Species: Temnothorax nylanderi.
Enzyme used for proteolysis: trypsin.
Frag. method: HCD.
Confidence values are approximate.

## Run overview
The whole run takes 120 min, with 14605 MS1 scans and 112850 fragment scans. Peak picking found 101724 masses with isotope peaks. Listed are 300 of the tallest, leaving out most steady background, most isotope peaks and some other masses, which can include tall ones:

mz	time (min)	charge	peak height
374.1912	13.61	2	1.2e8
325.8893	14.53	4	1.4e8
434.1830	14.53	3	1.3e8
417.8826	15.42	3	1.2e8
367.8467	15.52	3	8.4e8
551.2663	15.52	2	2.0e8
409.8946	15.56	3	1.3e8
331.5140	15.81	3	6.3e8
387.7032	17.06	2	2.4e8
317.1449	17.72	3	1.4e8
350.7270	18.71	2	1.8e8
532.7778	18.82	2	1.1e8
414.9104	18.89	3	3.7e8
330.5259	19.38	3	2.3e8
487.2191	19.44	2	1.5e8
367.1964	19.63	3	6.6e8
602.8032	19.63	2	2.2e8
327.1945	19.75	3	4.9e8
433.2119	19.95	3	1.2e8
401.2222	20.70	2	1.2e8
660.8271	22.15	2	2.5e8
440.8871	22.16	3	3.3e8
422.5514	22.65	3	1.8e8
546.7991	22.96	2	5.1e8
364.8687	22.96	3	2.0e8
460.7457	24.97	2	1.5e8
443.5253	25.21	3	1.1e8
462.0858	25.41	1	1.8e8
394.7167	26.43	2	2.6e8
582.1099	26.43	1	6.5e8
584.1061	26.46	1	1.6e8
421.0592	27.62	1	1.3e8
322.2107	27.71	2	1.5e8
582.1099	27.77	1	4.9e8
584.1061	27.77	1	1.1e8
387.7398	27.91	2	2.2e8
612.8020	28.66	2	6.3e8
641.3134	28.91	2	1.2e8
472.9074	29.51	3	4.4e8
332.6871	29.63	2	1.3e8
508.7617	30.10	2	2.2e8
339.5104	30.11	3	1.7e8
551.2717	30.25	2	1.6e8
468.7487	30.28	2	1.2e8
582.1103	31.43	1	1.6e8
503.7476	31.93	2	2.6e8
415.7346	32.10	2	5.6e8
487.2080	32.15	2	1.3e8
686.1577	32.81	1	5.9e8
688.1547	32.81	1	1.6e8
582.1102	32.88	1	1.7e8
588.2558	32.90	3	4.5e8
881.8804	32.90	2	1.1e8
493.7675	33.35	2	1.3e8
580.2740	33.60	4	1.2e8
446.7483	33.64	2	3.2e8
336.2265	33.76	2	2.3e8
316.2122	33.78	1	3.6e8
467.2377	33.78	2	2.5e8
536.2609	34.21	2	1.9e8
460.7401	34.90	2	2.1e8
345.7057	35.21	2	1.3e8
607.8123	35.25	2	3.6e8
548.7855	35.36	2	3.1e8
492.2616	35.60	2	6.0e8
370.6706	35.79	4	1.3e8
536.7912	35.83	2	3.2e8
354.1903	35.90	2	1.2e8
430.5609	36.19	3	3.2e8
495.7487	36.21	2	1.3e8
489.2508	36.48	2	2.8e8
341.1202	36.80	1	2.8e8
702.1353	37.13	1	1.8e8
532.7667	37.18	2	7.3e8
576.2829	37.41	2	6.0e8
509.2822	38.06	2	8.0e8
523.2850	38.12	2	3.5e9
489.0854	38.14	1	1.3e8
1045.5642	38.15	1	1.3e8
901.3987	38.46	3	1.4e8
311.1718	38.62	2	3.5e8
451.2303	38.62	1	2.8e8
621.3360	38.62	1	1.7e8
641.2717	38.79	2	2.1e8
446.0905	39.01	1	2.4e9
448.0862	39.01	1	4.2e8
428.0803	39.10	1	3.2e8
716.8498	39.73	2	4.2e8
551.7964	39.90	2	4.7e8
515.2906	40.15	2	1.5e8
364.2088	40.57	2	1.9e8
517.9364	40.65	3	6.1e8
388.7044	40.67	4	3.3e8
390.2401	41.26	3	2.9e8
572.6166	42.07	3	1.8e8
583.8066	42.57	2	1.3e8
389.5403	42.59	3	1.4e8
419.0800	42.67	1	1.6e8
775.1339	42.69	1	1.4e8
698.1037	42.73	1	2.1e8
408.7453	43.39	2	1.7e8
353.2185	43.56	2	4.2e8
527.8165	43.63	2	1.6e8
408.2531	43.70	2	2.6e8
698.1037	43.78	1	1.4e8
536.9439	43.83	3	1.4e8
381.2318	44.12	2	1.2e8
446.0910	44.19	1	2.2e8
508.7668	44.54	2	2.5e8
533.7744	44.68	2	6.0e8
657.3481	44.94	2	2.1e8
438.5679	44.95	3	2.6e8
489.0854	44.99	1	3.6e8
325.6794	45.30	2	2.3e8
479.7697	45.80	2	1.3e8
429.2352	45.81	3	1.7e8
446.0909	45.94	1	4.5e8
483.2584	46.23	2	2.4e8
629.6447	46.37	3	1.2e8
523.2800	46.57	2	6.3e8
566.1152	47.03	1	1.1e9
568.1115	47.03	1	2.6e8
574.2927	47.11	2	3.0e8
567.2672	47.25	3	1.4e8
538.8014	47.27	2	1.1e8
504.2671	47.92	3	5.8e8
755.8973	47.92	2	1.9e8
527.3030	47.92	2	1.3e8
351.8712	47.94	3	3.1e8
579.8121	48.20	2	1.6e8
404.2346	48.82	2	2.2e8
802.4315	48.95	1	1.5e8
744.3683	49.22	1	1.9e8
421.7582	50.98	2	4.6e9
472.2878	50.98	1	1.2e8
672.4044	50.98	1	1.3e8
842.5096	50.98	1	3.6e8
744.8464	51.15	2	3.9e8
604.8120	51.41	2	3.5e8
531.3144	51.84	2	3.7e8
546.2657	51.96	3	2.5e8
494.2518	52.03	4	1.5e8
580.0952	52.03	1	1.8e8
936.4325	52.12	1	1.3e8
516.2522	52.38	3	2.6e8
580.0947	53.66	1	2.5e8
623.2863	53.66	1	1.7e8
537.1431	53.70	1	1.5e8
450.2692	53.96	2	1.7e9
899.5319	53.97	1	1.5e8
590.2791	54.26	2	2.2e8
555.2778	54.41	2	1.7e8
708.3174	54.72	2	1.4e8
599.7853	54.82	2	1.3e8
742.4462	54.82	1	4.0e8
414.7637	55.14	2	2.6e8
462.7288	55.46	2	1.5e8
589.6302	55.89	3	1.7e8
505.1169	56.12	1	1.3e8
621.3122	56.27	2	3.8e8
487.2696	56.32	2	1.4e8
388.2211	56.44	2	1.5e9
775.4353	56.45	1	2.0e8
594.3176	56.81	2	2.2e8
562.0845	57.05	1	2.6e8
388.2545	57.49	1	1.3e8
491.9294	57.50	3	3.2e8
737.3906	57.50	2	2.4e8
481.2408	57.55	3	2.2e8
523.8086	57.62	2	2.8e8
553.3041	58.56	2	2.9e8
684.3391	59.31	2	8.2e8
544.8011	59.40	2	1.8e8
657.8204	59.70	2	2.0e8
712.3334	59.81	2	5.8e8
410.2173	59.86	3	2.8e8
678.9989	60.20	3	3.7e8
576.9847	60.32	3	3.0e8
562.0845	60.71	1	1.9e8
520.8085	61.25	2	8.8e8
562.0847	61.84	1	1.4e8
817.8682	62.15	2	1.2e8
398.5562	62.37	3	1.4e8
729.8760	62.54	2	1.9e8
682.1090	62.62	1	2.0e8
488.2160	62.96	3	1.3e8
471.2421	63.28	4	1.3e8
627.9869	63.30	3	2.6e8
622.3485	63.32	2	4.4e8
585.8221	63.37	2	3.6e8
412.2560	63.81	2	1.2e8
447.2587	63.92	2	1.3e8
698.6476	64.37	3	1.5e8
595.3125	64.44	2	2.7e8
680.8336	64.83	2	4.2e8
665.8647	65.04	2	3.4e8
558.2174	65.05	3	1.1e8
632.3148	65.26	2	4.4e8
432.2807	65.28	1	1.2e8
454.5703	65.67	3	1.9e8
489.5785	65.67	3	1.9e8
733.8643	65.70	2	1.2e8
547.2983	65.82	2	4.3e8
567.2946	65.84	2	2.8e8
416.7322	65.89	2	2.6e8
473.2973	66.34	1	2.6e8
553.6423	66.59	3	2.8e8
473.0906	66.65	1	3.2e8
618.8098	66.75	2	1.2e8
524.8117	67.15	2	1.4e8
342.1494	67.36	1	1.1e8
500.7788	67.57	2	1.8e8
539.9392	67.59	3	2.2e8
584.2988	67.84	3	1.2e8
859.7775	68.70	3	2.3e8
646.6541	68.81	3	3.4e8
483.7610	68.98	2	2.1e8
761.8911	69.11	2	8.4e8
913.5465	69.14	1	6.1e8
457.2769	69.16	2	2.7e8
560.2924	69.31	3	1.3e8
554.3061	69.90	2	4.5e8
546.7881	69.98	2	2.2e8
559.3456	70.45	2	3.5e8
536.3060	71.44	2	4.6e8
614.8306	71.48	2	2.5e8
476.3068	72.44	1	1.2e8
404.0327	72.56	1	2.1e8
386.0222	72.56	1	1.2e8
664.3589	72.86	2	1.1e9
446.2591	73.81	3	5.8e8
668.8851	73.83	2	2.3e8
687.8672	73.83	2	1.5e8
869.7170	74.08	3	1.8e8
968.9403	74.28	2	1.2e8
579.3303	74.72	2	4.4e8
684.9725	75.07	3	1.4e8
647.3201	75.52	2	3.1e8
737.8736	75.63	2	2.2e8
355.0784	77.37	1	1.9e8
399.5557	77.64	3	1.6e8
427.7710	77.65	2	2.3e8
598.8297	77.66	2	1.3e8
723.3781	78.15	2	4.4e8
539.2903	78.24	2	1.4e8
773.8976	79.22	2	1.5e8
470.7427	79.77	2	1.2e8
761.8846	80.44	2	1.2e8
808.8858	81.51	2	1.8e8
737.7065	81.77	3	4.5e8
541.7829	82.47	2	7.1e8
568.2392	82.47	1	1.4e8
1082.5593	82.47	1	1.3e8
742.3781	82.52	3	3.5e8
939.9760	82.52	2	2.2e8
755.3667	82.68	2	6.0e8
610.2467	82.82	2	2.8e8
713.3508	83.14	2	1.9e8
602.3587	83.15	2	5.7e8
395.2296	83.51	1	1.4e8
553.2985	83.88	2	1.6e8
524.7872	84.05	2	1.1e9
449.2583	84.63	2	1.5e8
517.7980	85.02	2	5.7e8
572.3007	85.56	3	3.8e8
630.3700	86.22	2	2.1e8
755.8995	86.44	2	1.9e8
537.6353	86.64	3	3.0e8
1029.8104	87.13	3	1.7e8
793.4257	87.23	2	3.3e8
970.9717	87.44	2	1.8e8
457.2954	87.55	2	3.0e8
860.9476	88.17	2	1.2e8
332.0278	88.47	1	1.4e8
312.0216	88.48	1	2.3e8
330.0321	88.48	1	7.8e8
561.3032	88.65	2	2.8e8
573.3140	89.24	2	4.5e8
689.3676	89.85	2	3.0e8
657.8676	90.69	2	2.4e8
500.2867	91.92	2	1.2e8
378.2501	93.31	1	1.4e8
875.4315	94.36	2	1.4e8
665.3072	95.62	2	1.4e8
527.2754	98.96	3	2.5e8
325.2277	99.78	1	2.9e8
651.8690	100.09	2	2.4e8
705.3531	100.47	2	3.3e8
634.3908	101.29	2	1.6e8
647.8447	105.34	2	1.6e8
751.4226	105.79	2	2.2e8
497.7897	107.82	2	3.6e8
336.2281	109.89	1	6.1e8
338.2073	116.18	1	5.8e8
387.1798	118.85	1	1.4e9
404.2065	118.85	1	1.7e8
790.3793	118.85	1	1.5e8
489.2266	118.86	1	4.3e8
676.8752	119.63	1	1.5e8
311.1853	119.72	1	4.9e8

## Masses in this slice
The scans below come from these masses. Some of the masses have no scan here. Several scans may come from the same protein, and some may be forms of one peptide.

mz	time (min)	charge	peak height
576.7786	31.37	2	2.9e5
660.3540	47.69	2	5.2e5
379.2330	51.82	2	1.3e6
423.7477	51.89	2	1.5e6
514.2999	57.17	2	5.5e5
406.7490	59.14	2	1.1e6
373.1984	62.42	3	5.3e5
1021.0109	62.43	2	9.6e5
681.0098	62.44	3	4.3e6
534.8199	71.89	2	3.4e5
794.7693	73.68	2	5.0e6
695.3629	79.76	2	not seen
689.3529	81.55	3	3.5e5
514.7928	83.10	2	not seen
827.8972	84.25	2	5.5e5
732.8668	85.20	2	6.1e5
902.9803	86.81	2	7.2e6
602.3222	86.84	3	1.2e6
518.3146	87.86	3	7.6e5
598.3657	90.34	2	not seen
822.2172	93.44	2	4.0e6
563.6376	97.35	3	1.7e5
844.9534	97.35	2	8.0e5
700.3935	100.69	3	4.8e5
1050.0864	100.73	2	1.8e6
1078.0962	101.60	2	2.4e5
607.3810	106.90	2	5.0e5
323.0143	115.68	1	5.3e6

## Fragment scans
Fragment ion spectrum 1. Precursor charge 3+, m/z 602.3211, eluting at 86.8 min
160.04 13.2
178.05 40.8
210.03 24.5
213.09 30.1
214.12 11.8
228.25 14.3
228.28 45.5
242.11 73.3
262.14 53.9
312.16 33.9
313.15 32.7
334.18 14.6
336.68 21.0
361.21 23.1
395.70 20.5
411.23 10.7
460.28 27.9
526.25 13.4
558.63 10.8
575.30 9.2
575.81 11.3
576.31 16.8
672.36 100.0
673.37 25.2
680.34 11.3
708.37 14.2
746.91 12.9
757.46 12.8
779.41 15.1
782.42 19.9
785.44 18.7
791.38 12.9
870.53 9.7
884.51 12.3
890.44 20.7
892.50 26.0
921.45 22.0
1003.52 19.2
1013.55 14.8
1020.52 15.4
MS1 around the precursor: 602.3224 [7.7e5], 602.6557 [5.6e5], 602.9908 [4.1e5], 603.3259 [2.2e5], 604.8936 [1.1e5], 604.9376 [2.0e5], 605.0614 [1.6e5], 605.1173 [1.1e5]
Hits:
  (+42.01)-AQALQTHEVIPDVVDK: 99%
From: Phosphatidylethanolamine-binding protein-like protein F40A3.3 (DBV15_03430, A0A4S2KE23, Temnothorax longispinosus)
Matched peaks:
213.09 internal-PD
214.12 a2+
242.11 b2+
262.14 y2+
312.16 internal-PDV
313.15 b3+
336.68 y6++
361.21 y3+
411.23 internal-PDVV
460.28 y4+
575.30 y5+
575.81 y10++
672.36 y6+
746.91 y13++
782.42 y14++
785.44 y7+
884.51 y8+
921.45 b8+
1013.55 y9+
1020.52 b9+

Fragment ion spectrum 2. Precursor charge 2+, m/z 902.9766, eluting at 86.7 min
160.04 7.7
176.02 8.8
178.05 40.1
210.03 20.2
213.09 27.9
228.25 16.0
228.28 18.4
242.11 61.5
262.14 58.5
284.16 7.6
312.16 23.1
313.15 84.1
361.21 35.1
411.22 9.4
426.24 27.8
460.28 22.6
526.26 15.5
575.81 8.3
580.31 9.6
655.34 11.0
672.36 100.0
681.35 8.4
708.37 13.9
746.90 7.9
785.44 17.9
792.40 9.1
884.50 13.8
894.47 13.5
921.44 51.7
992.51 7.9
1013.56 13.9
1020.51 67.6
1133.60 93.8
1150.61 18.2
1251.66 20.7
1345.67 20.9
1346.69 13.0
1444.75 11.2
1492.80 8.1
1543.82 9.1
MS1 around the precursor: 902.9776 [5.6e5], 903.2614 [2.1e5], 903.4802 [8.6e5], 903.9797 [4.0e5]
The same neutral mass as scan 1, at another charge and at about the same time. Shared peaks include that scan's y3+, y4+, y6+, y7+, y8+, y9+, y10++ and y13++.
Hits:
  (+42.01)-AQALQTHEVIPDVVDK: 99%
From: Phosphatidylethanolamine-binding protein-like protein F40A3.3 (DBV15_03430, A0A4S2KE23, Temnothorax longispinosus)
Matched peaks:
213.09 internal-PD
242.11 b2+
262.14 y2+
312.16 internal-PDV
313.15 b3+
361.21 y3+
411.22 internal-PDVV
426.24 b4+
460.28 y4+
575.81 y10++
655.34 b6+
672.36 y6+
681.35 y12-H2O++
746.90 y13++
785.44 y7+
792.40 b7+
884.50 y8+
894.47 parent-NH3++
921.44 b8+
992.51 a9+
1013.56 y9+
1020.51 b9+
1133.60 b10+
1150.61 y10+
1251.66 y11+
1345.67 b12+
1444.75 b13+
1492.80 y13+
1543.82 b14+

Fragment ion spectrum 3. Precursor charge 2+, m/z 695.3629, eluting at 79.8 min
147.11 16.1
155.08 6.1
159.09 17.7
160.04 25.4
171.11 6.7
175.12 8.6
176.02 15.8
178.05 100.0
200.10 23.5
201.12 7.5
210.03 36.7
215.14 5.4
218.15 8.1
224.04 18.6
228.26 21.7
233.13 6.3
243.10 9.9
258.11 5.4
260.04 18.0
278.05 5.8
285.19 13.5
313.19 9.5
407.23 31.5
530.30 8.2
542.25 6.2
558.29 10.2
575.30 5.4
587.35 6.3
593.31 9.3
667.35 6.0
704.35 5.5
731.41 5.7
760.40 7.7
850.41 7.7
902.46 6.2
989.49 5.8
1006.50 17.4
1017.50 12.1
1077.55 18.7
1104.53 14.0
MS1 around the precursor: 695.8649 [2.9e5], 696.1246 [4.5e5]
Hits:
  AAGLAGVEQWPYK: 99%
From: T-complex protein 1 subunit gamma (LOC112453251, A0A6J1PKC8, Temnothorax curvispinosus)
Matched peaks:
147.11 y1+
159.09 Imm-W
200.10 b3+
285.19 a4+
313.19 b4+
407.23 y3+
575.30 y4-H2O+
593.31 y4+
850.41 y6+
1006.50 y8+

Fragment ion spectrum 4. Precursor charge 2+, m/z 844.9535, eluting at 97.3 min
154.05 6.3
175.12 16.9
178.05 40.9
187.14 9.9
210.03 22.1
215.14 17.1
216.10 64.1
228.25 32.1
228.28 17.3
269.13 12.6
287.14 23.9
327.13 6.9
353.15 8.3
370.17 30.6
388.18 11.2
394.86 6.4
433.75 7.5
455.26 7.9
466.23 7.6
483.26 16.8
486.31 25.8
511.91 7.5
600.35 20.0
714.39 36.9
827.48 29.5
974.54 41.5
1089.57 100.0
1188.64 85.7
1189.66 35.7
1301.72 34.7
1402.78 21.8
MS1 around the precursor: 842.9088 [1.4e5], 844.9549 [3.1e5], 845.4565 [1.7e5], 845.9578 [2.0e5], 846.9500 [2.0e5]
Hits:
  TNATLVDFINNPTIR: 99%
From: Oligomycin sensitivity conferral protein (LOC112461577, A0A6J1QNQ6, Temnothorax curvispinosus)
Matched peaks:
175.12 y1+
187.14 internal-TL-CO
215.14 internal-TL
216.10 b2+
269.13 b3-H2O+
287.14 b3+
370.17 b4-H2O+
388.18 b4+
483.26 b5-H2O+
486.31 y4+
600.35 b6+
714.39 y6+
827.48 y7+
974.54 y8+
1089.57 b10+
1188.64 y10+
1301.72 y11+
1402.78 y12+

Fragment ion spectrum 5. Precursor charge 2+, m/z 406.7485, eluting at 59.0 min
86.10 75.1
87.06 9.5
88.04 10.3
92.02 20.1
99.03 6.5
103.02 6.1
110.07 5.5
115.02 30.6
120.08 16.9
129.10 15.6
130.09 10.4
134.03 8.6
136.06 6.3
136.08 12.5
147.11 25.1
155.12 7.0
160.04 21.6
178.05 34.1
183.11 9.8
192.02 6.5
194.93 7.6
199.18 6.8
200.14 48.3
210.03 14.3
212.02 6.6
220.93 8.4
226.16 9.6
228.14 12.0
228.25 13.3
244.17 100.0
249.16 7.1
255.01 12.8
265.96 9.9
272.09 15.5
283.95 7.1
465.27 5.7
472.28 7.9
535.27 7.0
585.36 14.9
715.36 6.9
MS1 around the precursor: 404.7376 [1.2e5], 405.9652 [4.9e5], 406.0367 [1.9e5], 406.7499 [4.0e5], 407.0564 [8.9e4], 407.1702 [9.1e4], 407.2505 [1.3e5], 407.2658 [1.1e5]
Hits:
  NLLIDPK: 90%
From: T-complex protein 1 subunit gamma (LOC112453251, A0A6J1PKC8, Temnothorax curvispinosus)
Matched peaks:
86.10 Imm-L/I
87.06 a1+
88.04 Imm-D
129.10 y1-H2O+
130.09 y1-NH3+
147.11 y1+
200.14 a2+
226.16 y2-H2O+
228.14 b2+
244.17 y2+
472.28 y4+
585.36 y5+

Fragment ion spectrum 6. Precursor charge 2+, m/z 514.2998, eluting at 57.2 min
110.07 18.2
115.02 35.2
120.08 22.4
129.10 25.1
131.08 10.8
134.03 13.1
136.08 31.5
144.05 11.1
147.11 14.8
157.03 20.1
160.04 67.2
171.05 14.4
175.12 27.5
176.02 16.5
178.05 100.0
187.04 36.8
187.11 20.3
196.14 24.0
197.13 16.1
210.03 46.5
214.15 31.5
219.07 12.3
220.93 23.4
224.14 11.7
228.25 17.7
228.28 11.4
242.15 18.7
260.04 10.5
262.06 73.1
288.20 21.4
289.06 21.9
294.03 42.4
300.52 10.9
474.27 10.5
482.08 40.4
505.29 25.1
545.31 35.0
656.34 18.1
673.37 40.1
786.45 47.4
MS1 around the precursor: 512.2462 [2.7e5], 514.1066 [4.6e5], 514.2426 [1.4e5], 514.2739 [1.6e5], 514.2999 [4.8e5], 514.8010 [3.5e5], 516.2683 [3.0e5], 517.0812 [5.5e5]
Hits:
  QLLQAGELR: 99%
From: Annexin (LOC112456606, A0A6J1Q0P0, Temnothorax curvispinosus)
Matched peaks:
175.12 y1+
214.15 a2+
224.14 b2-H2O+
242.15 b2+
288.20 y2+
474.27 y4+
505.29 parent-H2O++
545.31 y5+
656.34 y6-NH3+
673.37 y6+
786.45 y7+

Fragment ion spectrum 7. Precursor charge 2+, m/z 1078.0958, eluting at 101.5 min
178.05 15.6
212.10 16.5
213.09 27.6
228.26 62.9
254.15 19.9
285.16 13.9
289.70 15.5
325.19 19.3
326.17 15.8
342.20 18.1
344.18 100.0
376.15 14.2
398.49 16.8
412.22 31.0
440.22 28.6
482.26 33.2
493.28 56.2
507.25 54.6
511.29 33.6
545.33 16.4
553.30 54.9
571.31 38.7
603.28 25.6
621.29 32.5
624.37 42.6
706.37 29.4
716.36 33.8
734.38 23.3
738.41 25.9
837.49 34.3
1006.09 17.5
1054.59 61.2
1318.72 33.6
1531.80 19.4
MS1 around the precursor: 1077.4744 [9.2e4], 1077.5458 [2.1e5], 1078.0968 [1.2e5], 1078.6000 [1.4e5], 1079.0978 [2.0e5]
Hits:
  (+57.02)-VPASVLNVTYPNNLAVEIGK: 40%
From: Phosphatidylethanolamine-binding protein-like protein F40A3.3 (DBV15_03430, A0A4S2KE23, Temnothorax longispinosus), if the peptide is right
Matched peaks:
254.15 b2+
325.19 b3+
342.20 internal-VEI
412.22 b4+
493.28 b5-H2O+
511.29 b5+
545.33 y5+
624.37 b6+
738.41 b7+
837.49 b8+
1054.59 y10+
1318.72 y12+
1531.80 y14+

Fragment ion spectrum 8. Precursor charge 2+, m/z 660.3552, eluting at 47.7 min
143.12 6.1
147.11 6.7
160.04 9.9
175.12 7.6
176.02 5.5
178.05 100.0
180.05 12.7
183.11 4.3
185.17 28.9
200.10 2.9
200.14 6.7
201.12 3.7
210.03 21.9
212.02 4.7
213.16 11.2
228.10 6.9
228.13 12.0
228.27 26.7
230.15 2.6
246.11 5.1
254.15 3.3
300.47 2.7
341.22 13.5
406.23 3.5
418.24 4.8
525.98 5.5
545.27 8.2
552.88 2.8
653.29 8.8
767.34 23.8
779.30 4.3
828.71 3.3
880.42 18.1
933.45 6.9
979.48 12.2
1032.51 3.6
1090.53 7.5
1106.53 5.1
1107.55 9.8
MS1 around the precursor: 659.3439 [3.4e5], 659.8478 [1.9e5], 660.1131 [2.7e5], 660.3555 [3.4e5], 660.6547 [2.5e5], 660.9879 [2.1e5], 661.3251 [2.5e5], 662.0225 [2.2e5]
Hits:
  LVQVINSC(+57.02)TGTK: 99%
From: T-complex protein 1 subunit gamma (LOC112453251, A0A6J1PKC8, Temnothorax curvispinosus)
Matched peaks:
147.11 y1+
185.17 a2+
213.16 b2+
230.15 y2-H2O+
341.22 b3+
406.23 y4+
545.27 y10-H2O++
653.29 y6+
767.34 y7+
880.42 y8+
979.48 y9+
1090.53 y10-NH3+
1107.55 y10+

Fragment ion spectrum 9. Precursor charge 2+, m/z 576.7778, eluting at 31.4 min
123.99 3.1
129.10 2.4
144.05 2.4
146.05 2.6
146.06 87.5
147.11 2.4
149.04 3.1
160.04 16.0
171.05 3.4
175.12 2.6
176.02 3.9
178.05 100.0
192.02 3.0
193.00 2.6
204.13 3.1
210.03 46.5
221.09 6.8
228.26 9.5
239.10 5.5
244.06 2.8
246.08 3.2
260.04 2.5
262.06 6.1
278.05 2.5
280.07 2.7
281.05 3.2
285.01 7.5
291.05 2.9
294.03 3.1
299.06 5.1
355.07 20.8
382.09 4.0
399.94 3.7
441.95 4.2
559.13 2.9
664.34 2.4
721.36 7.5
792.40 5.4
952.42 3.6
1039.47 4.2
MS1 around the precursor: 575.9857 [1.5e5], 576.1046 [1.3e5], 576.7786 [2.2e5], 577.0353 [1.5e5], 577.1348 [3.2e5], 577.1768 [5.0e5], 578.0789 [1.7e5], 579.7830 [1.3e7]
Hits:
  ISC(+57.02)AGPQTYR: 90%
From: Zinc finger RNA-binding protein isoform X1 (LOC112452324, A0A6J1PFL6, Temnothorax curvispinosus)
Matched peaks:
175.12 y1+
664.34 y5+
721.36 y6+
792.40 y7+
952.42 y8+
1039.47 y9+

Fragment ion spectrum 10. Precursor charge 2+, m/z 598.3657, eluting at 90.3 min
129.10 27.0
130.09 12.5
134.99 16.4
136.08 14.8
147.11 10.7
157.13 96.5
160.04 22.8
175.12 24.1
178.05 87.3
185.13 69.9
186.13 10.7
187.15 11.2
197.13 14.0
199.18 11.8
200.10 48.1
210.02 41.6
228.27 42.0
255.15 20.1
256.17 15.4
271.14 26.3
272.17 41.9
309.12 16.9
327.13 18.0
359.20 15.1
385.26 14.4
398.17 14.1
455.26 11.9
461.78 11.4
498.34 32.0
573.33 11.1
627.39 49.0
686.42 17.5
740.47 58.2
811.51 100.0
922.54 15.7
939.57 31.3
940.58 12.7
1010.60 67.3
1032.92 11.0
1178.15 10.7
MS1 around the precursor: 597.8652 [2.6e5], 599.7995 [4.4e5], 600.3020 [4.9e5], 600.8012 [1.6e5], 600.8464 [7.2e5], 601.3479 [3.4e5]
Hits:
  AIAQALEIIPR selected as M+1: 99%
From: T-complex protein 1 subunit gamma (LOC112453251, A0A6J1PKC8, Temnothorax curvispinosus)
Matched peaks:
157.13 a2+
175.12 y1+
185.13 b2+
200.10 internal-AQ
255.15 y2-NH3+
256.17 b3+
271.14 internal-AQA
272.17 y2+
385.26 y3+
455.26 b5+
498.34 y4+
627.39 y5+
740.47 y6+
811.51 y7+
922.54 y8-NH3+
939.57 y8+
1010.60 y9+

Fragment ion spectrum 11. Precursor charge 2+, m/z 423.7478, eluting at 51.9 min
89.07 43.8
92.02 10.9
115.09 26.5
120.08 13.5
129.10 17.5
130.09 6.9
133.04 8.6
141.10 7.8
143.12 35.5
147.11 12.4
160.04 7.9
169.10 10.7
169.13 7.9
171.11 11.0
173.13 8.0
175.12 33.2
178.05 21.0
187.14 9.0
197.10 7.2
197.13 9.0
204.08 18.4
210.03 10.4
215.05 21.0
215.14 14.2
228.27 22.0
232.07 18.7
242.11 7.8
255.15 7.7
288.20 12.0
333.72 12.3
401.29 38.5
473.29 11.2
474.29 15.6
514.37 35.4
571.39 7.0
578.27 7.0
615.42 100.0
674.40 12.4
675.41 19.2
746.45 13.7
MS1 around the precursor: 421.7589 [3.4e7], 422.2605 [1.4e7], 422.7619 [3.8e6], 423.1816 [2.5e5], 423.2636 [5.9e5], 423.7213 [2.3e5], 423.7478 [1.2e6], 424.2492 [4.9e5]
Hits:
  AC(+57.02)TIILR: 99%
From: T-complex protein 1 subunit gamma (LOC112453251, A0A6J1PKC8, Temnothorax curvispinosus)
Matched peaks:
133.04 Imm-C(cam)
175.12 y1+
204.08 a2+
232.07 b2+
288.20 y2+
401.29 y3+
514.37 y4+
615.42 y5+

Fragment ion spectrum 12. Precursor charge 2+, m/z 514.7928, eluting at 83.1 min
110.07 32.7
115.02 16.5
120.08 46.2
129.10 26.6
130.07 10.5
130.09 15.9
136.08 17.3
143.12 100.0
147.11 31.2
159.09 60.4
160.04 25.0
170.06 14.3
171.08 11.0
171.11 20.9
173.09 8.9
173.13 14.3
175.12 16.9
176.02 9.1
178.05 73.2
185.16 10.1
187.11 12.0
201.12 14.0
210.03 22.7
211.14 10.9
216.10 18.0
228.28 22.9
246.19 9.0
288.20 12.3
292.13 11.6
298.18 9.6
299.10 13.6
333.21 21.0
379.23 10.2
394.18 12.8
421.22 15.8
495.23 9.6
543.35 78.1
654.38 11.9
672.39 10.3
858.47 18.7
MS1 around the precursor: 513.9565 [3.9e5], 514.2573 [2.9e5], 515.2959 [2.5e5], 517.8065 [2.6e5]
Hits:
  GIWEPLSVK: 90%
From: T-complex protein 1 subunit gamma (LOC112453251, A0A6J1PKC8, Temnothorax curvispinosus)
Matched peaks:
129.10 y1-H2O+
130.09 y1-NH3+
143.12 a2+
147.11 y1+
159.09 Imm-W
171.11 b2+
173.13 internal-LS-CO
187.11 internal-SV
201.12 internal-LS
211.14 internal-PL
298.18 internal-PLS
333.21 y3+
421.22 y7-NH3++
543.35 y5+
654.38 y6-H2O+
672.39 y6+
858.47 y7+

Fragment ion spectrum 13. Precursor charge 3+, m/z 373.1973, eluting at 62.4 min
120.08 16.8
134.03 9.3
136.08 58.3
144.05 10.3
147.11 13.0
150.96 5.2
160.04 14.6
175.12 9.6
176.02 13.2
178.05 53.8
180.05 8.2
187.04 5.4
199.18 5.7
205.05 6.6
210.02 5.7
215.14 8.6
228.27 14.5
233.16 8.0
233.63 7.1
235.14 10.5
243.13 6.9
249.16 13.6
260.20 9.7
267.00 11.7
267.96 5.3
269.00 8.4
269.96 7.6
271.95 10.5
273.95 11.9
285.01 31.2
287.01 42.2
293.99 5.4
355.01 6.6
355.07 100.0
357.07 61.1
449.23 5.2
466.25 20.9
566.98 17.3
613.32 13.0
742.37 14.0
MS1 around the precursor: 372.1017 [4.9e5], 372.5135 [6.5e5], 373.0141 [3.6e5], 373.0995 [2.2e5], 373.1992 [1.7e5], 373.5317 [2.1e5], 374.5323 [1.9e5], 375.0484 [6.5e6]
Hits: no peptide assigned

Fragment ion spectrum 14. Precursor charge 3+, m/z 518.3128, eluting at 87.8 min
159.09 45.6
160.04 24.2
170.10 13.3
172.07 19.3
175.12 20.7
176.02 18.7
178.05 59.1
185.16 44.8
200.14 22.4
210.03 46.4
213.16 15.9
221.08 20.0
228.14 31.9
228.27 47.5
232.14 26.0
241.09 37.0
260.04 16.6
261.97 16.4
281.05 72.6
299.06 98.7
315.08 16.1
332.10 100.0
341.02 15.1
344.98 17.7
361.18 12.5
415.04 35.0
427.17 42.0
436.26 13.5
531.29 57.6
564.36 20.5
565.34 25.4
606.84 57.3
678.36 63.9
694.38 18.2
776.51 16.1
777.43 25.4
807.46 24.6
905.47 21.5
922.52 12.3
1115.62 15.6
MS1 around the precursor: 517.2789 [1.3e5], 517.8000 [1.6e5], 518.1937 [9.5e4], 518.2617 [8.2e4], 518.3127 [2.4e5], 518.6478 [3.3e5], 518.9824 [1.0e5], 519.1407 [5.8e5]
Hits:
  LVKPPIQVFGLEGR: 99%
From: Oligomycin sensitivity conferral protein (LOC112461577, A0A6J1QNQ6, Temnothorax curvispinosus)
Matched peaks:
175.12 y1+
185.16 a2+
213.16 b2+
232.14 y2+
361.18 y3+
436.26 internal-PPIQ
531.29 y5+
606.84 y11++
678.36 y6+
776.51 b7+
777.43 y7+
1115.62 y10+

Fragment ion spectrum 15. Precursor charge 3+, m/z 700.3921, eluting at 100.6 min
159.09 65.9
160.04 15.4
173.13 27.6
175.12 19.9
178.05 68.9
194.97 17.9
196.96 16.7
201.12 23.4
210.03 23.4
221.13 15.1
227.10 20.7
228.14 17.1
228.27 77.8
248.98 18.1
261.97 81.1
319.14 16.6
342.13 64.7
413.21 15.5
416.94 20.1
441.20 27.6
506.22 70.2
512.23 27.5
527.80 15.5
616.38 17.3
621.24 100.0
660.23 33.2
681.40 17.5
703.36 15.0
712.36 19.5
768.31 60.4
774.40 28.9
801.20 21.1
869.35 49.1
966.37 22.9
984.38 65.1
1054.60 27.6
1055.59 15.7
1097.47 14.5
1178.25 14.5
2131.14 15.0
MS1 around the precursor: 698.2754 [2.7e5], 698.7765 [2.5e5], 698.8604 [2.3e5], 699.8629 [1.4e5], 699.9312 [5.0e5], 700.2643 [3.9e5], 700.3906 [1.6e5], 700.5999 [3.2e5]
Hits:
  VPASVLNVTYPNNLAVEIGK selected as M+1: 40%
From: Phosphatidylethanolamine-binding protein-like protein F40A3.3 (DBV15_03430, A0A4S2KE23, Temnothorax longispinosus), if the peptide is right
Matched peaks:
527.80 y10++
616.38 y6+
681.40 b7+
1054.60 y10+

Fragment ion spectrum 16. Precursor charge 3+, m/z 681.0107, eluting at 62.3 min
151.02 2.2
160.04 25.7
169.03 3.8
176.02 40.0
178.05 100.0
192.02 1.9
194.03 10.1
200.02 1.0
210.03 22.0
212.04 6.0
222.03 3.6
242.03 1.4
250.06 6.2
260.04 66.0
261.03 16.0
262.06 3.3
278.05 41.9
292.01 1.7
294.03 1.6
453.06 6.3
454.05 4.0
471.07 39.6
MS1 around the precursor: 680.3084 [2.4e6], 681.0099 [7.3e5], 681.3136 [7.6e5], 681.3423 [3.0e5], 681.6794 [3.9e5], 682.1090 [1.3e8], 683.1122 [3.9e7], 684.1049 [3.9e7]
Hits:
  GETLSQYVGSGPPQGTGLHR: 60%
From: Phosphatidylethanolamine-binding protein-like protein F40A3.3 (DBV15_03430, A0A4S2KE23, Temnothorax longispinosus), if the peptide is right
Matched peaks: no assignments

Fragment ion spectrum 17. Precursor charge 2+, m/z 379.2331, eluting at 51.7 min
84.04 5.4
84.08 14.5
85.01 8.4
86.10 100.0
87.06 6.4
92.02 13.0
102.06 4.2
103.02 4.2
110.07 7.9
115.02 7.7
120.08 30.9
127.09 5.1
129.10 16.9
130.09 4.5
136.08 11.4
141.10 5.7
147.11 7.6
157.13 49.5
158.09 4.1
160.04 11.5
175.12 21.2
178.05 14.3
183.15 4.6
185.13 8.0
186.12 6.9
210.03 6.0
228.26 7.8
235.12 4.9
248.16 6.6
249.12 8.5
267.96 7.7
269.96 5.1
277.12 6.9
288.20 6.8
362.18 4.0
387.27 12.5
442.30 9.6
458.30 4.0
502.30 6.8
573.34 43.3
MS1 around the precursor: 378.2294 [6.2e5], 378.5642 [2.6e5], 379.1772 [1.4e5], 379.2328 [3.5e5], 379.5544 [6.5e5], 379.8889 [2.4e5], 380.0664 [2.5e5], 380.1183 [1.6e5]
Hits:
  AIADVIR: 90%
  ALADVLR: 10%
From: T-complex protein 1 subunit gamma (LOC112453251, A0A6J1PKC8, Temnothorax curvispinosus)
Matched peaks for the leading candidate:
86.10 Imm-L/I
157.13 a2+
158.09 y1-NH3+
175.12 y1+
185.13 b2+
288.20 y2+
387.27 y3+
502.30 y4+
573.34 y5+

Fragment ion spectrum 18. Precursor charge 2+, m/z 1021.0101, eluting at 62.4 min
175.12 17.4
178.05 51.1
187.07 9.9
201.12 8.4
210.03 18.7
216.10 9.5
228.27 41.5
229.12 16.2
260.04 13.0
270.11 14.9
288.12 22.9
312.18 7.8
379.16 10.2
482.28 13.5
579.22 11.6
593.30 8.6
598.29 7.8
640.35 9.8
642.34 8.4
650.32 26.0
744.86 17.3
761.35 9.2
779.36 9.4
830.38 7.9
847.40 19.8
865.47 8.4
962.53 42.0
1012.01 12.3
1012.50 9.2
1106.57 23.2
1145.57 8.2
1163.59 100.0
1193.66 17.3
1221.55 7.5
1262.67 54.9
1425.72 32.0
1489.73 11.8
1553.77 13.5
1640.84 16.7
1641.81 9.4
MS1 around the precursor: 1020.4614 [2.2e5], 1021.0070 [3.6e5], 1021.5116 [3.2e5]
Hits:
  GETLSQYVGSGPPQGTGLHR: 99%
From: Phosphatidylethanolamine-binding protein-like protein F40A3.3 (DBV15_03430, A0A4S2KE23, Temnothorax longispinosus)
Matched peaks:
175.12 y1+
187.07 b2+
201.12 internal-LS
216.10 internal-SQ
270.11 b3-H2O+
288.12 b3+
312.18 y2+
482.28 y4+
598.29 b6-H2O+
640.35 y6+
761.35 b7-H2O+
779.36 b7+
865.47 y8+
962.53 y9+
1012.01 parent-H2O++
1012.50 parent-NH3++
1106.57 y11+
1145.57 y12-H2O+
1163.59 y12+
1262.67 y13+
1425.72 y14+
1553.77 y15+
1640.84 y16+

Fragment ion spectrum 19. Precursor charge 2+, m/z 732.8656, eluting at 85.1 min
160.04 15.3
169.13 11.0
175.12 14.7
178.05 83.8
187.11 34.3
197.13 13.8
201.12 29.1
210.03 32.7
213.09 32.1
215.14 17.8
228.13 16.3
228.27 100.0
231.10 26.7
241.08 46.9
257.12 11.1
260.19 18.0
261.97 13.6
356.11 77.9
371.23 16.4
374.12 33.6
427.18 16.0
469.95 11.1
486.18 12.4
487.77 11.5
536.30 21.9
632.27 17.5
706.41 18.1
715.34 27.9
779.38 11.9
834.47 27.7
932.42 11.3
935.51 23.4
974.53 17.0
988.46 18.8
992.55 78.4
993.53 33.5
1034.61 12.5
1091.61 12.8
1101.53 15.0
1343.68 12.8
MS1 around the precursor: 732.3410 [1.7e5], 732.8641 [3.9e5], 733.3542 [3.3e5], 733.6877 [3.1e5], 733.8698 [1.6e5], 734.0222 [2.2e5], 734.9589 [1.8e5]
Hits:
  EEDVGTGAGLFEIK: 99%
From: T-complex protein 1 subunit gamma (LOC112453251, A0A6J1PKC8, Temnothorax curvispinosus)
Matched peaks:
231.10 a2+
241.08 b2-H2O+
260.19 y2+
356.11 b3-H2O+
371.23 y3-H2O+
374.12 b3+
487.77 y10-H2O++
536.30 y4+
706.41 y6+
834.47 y8+
935.51 y9+
974.53 y10-H2O+
992.55 y10+
1091.61 y11+

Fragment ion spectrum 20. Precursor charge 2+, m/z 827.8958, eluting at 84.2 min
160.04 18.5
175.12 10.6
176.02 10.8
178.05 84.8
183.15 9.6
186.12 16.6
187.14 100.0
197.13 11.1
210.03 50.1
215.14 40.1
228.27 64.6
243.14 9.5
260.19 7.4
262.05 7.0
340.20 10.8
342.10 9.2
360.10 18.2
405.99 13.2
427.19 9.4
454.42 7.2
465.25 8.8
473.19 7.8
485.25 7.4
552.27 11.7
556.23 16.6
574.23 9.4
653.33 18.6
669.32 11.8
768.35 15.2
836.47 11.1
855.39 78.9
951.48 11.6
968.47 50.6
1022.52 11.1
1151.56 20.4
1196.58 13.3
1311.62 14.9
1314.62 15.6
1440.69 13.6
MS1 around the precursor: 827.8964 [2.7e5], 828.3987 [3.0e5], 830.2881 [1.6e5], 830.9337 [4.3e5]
Hits:
  TLEDDLISDTSGNFK: 99%
From: Annexin (LOC112456606, A0A6J1Q0P0, Temnothorax curvispinosus)
Matched peaks:
187.14 a2+
197.13 b2-H2O+
215.14 b2+
342.10 internal-EDD-H2O
360.10 internal-EDD
465.25 y4+
473.19 internal-LEDD
552.27 y5+
556.23 b5-H2O+
574.23 b5+
653.33 y6+
669.32 b6-H2O+
768.35 y7+
855.39 y8+
968.47 y9+
1196.58 y11+
1311.62 y12+

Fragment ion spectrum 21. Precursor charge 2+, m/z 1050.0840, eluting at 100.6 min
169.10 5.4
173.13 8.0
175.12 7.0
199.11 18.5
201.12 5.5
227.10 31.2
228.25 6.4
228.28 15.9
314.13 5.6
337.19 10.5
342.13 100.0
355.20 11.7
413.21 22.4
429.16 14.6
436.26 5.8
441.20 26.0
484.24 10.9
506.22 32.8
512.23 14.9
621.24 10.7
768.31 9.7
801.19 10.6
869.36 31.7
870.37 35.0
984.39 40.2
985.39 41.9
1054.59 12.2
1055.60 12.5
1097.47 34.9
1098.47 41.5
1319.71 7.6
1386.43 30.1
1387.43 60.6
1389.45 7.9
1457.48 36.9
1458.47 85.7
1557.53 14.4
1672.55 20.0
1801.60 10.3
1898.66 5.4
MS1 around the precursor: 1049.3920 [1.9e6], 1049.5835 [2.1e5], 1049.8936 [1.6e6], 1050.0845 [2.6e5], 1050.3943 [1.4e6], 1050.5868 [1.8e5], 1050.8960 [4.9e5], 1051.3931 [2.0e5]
Hits:
  VPASVLNVTYPNNLAVEIGK selected as M+1: 60%
From: Phosphatidylethanolamine-binding protein-like protein F40A3.3 (DBV15_03430, A0A4S2KE23, Temnothorax longispinosus), if the peptide is right
Matched peaks:
337.19 b4-H2O+
355.20 b4+
436.26 b5-H2O+
1054.59 y10+
1055.60 y10+ iso1

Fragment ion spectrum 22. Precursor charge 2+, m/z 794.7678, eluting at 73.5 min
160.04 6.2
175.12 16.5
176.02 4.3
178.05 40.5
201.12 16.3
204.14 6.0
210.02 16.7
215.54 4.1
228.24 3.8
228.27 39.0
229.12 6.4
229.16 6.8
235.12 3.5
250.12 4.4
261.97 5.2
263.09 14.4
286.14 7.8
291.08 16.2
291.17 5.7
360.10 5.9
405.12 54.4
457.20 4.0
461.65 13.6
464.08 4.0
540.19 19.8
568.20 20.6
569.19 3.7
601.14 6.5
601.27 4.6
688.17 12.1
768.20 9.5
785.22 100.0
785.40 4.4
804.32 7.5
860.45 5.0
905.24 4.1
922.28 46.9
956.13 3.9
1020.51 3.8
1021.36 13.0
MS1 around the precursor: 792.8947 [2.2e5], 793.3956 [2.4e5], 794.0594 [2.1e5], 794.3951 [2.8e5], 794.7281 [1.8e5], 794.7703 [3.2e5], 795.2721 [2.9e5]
Hits: unknown

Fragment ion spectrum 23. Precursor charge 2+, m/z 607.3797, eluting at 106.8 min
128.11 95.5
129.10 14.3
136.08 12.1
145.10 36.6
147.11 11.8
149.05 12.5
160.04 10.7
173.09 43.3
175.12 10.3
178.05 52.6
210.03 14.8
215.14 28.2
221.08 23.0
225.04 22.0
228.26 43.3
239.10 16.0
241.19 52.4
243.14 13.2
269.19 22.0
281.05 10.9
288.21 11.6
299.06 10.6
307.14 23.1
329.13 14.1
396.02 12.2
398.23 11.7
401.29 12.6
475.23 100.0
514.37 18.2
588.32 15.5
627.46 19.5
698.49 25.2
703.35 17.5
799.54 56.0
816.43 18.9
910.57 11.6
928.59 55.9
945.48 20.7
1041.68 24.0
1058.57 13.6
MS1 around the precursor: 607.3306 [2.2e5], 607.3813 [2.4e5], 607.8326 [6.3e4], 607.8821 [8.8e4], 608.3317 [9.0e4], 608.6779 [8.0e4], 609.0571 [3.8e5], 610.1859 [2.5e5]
Hits:
  TAIETAILLLR: 99%
From: T-complex protein 1 subunit gamma (LOC112453251, A0A6J1PKC8, Temnothorax curvispinosus)
Matched peaks:
145.10 a2+
173.09 b2+
175.12 y1+
288.21 y2+
401.29 y3+
514.37 y4+
627.46 y5+
698.49 y6+
799.54 y7+
910.57 y8-H2O+
928.59 y8+
1041.68 y9+

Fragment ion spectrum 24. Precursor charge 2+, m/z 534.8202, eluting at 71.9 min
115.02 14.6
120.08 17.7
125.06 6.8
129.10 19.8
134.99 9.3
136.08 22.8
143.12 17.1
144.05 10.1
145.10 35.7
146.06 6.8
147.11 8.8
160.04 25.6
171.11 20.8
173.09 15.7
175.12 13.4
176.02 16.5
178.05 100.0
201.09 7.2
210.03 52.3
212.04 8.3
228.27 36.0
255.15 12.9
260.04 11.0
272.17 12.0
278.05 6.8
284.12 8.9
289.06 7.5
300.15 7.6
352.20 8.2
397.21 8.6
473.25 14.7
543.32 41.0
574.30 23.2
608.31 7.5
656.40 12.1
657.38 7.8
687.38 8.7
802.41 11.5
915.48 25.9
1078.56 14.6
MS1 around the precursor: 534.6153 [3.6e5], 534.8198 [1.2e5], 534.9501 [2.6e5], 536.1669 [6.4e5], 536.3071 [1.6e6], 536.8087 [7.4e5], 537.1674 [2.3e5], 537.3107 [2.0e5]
Hits:
  VAEILPGELK: 90%
From: Zinc finger RNA-binding protein isoform X1 (LOC112452324, A0A6J1PFL6, Temnothorax curvispinosus)
Matched peaks:
129.10 y1-H2O+
143.12 a2+
147.11 y1+
171.11 b2+
300.15 b3+
543.32 y5+
656.40 y6+
Another precursor seems to contribute: TALTHYLDITSNPR (3+, m/z 534.62): b2+ 173.09, y1+ 175.12, y2+ 272.17, y4+ 473.25, y5+ 574.30, y6+ 687.38, y7+ 802.41, y9+ 1078.56

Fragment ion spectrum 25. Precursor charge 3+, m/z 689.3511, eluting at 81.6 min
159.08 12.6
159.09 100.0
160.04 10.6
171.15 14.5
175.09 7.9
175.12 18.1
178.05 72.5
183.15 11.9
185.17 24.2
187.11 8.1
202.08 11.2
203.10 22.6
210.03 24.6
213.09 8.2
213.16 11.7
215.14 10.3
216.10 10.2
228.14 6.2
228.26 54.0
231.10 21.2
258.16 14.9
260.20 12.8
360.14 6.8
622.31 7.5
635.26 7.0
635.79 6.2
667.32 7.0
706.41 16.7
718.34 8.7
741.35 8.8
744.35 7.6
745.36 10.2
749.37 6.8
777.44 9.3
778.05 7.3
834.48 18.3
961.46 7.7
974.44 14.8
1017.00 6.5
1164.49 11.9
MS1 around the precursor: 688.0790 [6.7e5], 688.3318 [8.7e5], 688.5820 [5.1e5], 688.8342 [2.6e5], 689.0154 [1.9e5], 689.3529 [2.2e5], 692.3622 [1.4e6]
Hits:
  TEELKEEDVGTGAGLFEIK selected as M+1: 90%
From: T-complex protein 1 subunit gamma (LOC112453251, A0A6J1PKC8, Temnothorax curvispinosus)
Matched peaks:
203.10 a2+
213.09 b2-H2O+
216.10 internal-GTG
231.10 b2+
260.20 y2+
360.14 b3+
635.79 b12-H2O++
706.41 y6+
777.44 y7+
834.48 y8+
974.44 b8+

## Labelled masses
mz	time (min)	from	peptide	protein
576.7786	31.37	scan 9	ISC(+57.02)AGPQTYR	Zinc finger RNA-binding protein isoform X1 (A0A6J1PFL6)
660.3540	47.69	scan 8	LVQVINSC(+57.02)TGTK	T-complex protein 1 subunit gamma (A0A6J1PKC8)
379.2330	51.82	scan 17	AIADVIR	T-complex protein 1 subunit gamma (A0A6J1PKC8)
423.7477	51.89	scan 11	AC(+57.02)TIILR	T-complex protein 1 subunit gamma (A0A6J1PKC8)
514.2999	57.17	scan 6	QLLQAGELR	Annexin (A0A6J1Q0P0)
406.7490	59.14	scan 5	NLLIDPK	T-complex protein 1 subunit gamma (A0A6J1PKC8)
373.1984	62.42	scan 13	unknown	-
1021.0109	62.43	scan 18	GETLSQYVGSGPPQGTGLHR	Phosphatidylethanolamine-binding protein-like protein F40A3.3 (A0A4S2KE23)
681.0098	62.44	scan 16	GETLSQYVGSGPPQGTGLHR (uncertain)	Phosphatidylethanolamine-binding protein-like protein F40A3.3 (A0A4S2KE23), if the peptide is right
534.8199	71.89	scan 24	VAEILPGELK	Zinc finger RNA-binding protein isoform X1 (A0A6J1PFL6)
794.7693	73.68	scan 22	unknown	-
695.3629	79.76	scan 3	AAGLAGVEQWPYK	T-complex protein 1 subunit gamma (A0A6J1PKC8)
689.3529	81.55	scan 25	TEELKEEDVGTGAGLFEIK selected as M+1	T-complex protein 1 subunit gamma (A0A6J1PKC8)
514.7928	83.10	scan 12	GIWEPLSVK	T-complex protein 1 subunit gamma (A0A6J1PKC8)
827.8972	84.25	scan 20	TLEDDLISDTSGNFK	Annexin (A0A6J1Q0P0)
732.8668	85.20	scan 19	EEDVGTGAGLFEIK	T-complex protein 1 subunit gamma (A0A6J1PKC8)
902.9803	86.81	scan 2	(+42.01)-AQALQTHEVIPDVVDK	Phosphatidylethanolamine-binding protein-like protein F40A3.3 (A0A4S2KE23)
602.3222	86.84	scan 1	(+42.01)-AQALQTHEVIPDVVDK	Phosphatidylethanolamine-binding protein-like protein F40A3.3 (A0A4S2KE23)
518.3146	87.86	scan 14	LVKPPIQVFGLEGR	Oligomycin sensitivity conferral protein (A0A6J1QNQ6)
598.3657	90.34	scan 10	AIAQALEIIPR selected as M+1	T-complex protein 1 subunit gamma (A0A6J1PKC8)
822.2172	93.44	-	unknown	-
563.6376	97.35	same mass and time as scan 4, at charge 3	TNATLVDFINNPTIR	Oligomycin sensitivity conferral protein (A0A6J1QNQ6)
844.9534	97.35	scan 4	TNATLVDFINNPTIR	Oligomycin sensitivity conferral protein (A0A6J1QNQ6)
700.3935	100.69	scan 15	VPASVLNVTYPNNLAVEIGK selected as M+1 (only a guess)	Phosphatidylethanolamine-binding protein-like protein F40A3.3 (A0A4S2KE23), if the peptide is right
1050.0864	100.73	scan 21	VPASVLNVTYPNNLAVEIGK selected as M+1 (uncertain)	Phosphatidylethanolamine-binding protein-like protein F40A3.3 (A0A4S2KE23), if the peptide is right
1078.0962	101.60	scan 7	(+57.02)-VPASVLNVTYPNNLAVEIGK (only a guess)	Phosphatidylethanolamine-binding protein-like protein F40A3.3 (A0A4S2KE23), if the peptide is right
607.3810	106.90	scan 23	TAIETAILLLR	T-complex protein 1 subunit gamma (A0A6J1PKC8)
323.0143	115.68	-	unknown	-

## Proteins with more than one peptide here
- Scans 1, 2 and 18: 2 peptides of Phosphatidylethanolamine-binding protein-like protein F40A3.3 (DBV15_03430, A0A4S2KE23, Temnothorax longispinosus). These scans cover residues 19-34 and 113-132 of its 384 residues. Scans 7, 15, 16 and 21 may belong here too.
- Scans 3, 5, 8, 10, 11, 12, 17, 19, 23 and 25: 10 peptides of T-complex protein 1 subunit gamma (LOC112453251, A0A6J1PKC8, Temnothorax curvispinosus). These scans cover residues 34-40, 155-166, 338-356, 374-380, 403-409, 429-452, 496-504 and 510-520 of its 550 residues.
- Scans 4 and 14: 2 peptides of Oligomycin sensitivity conferral protein (LOC112461577, A0A6J1QNQ6, Temnothorax curvispinosus). These scans cover residues 24-37 and 68-82 of its 210 residues.
- Scans 6 and 20: 2 peptides of Annexin (LOC112456606, A0A6J1Q0P0, Temnothorax curvispinosus). These scans cover residues 326-340 and 368-376 of its 508 residues.
- Scans 9 and 24: 2 peptides of Zinc finger RNA-binding protein isoform X1 (LOC112452324, A0A6J1PFL6, Temnothorax curvispinosus). These scans cover residues 261-270 and 717-726 of its 989 residues.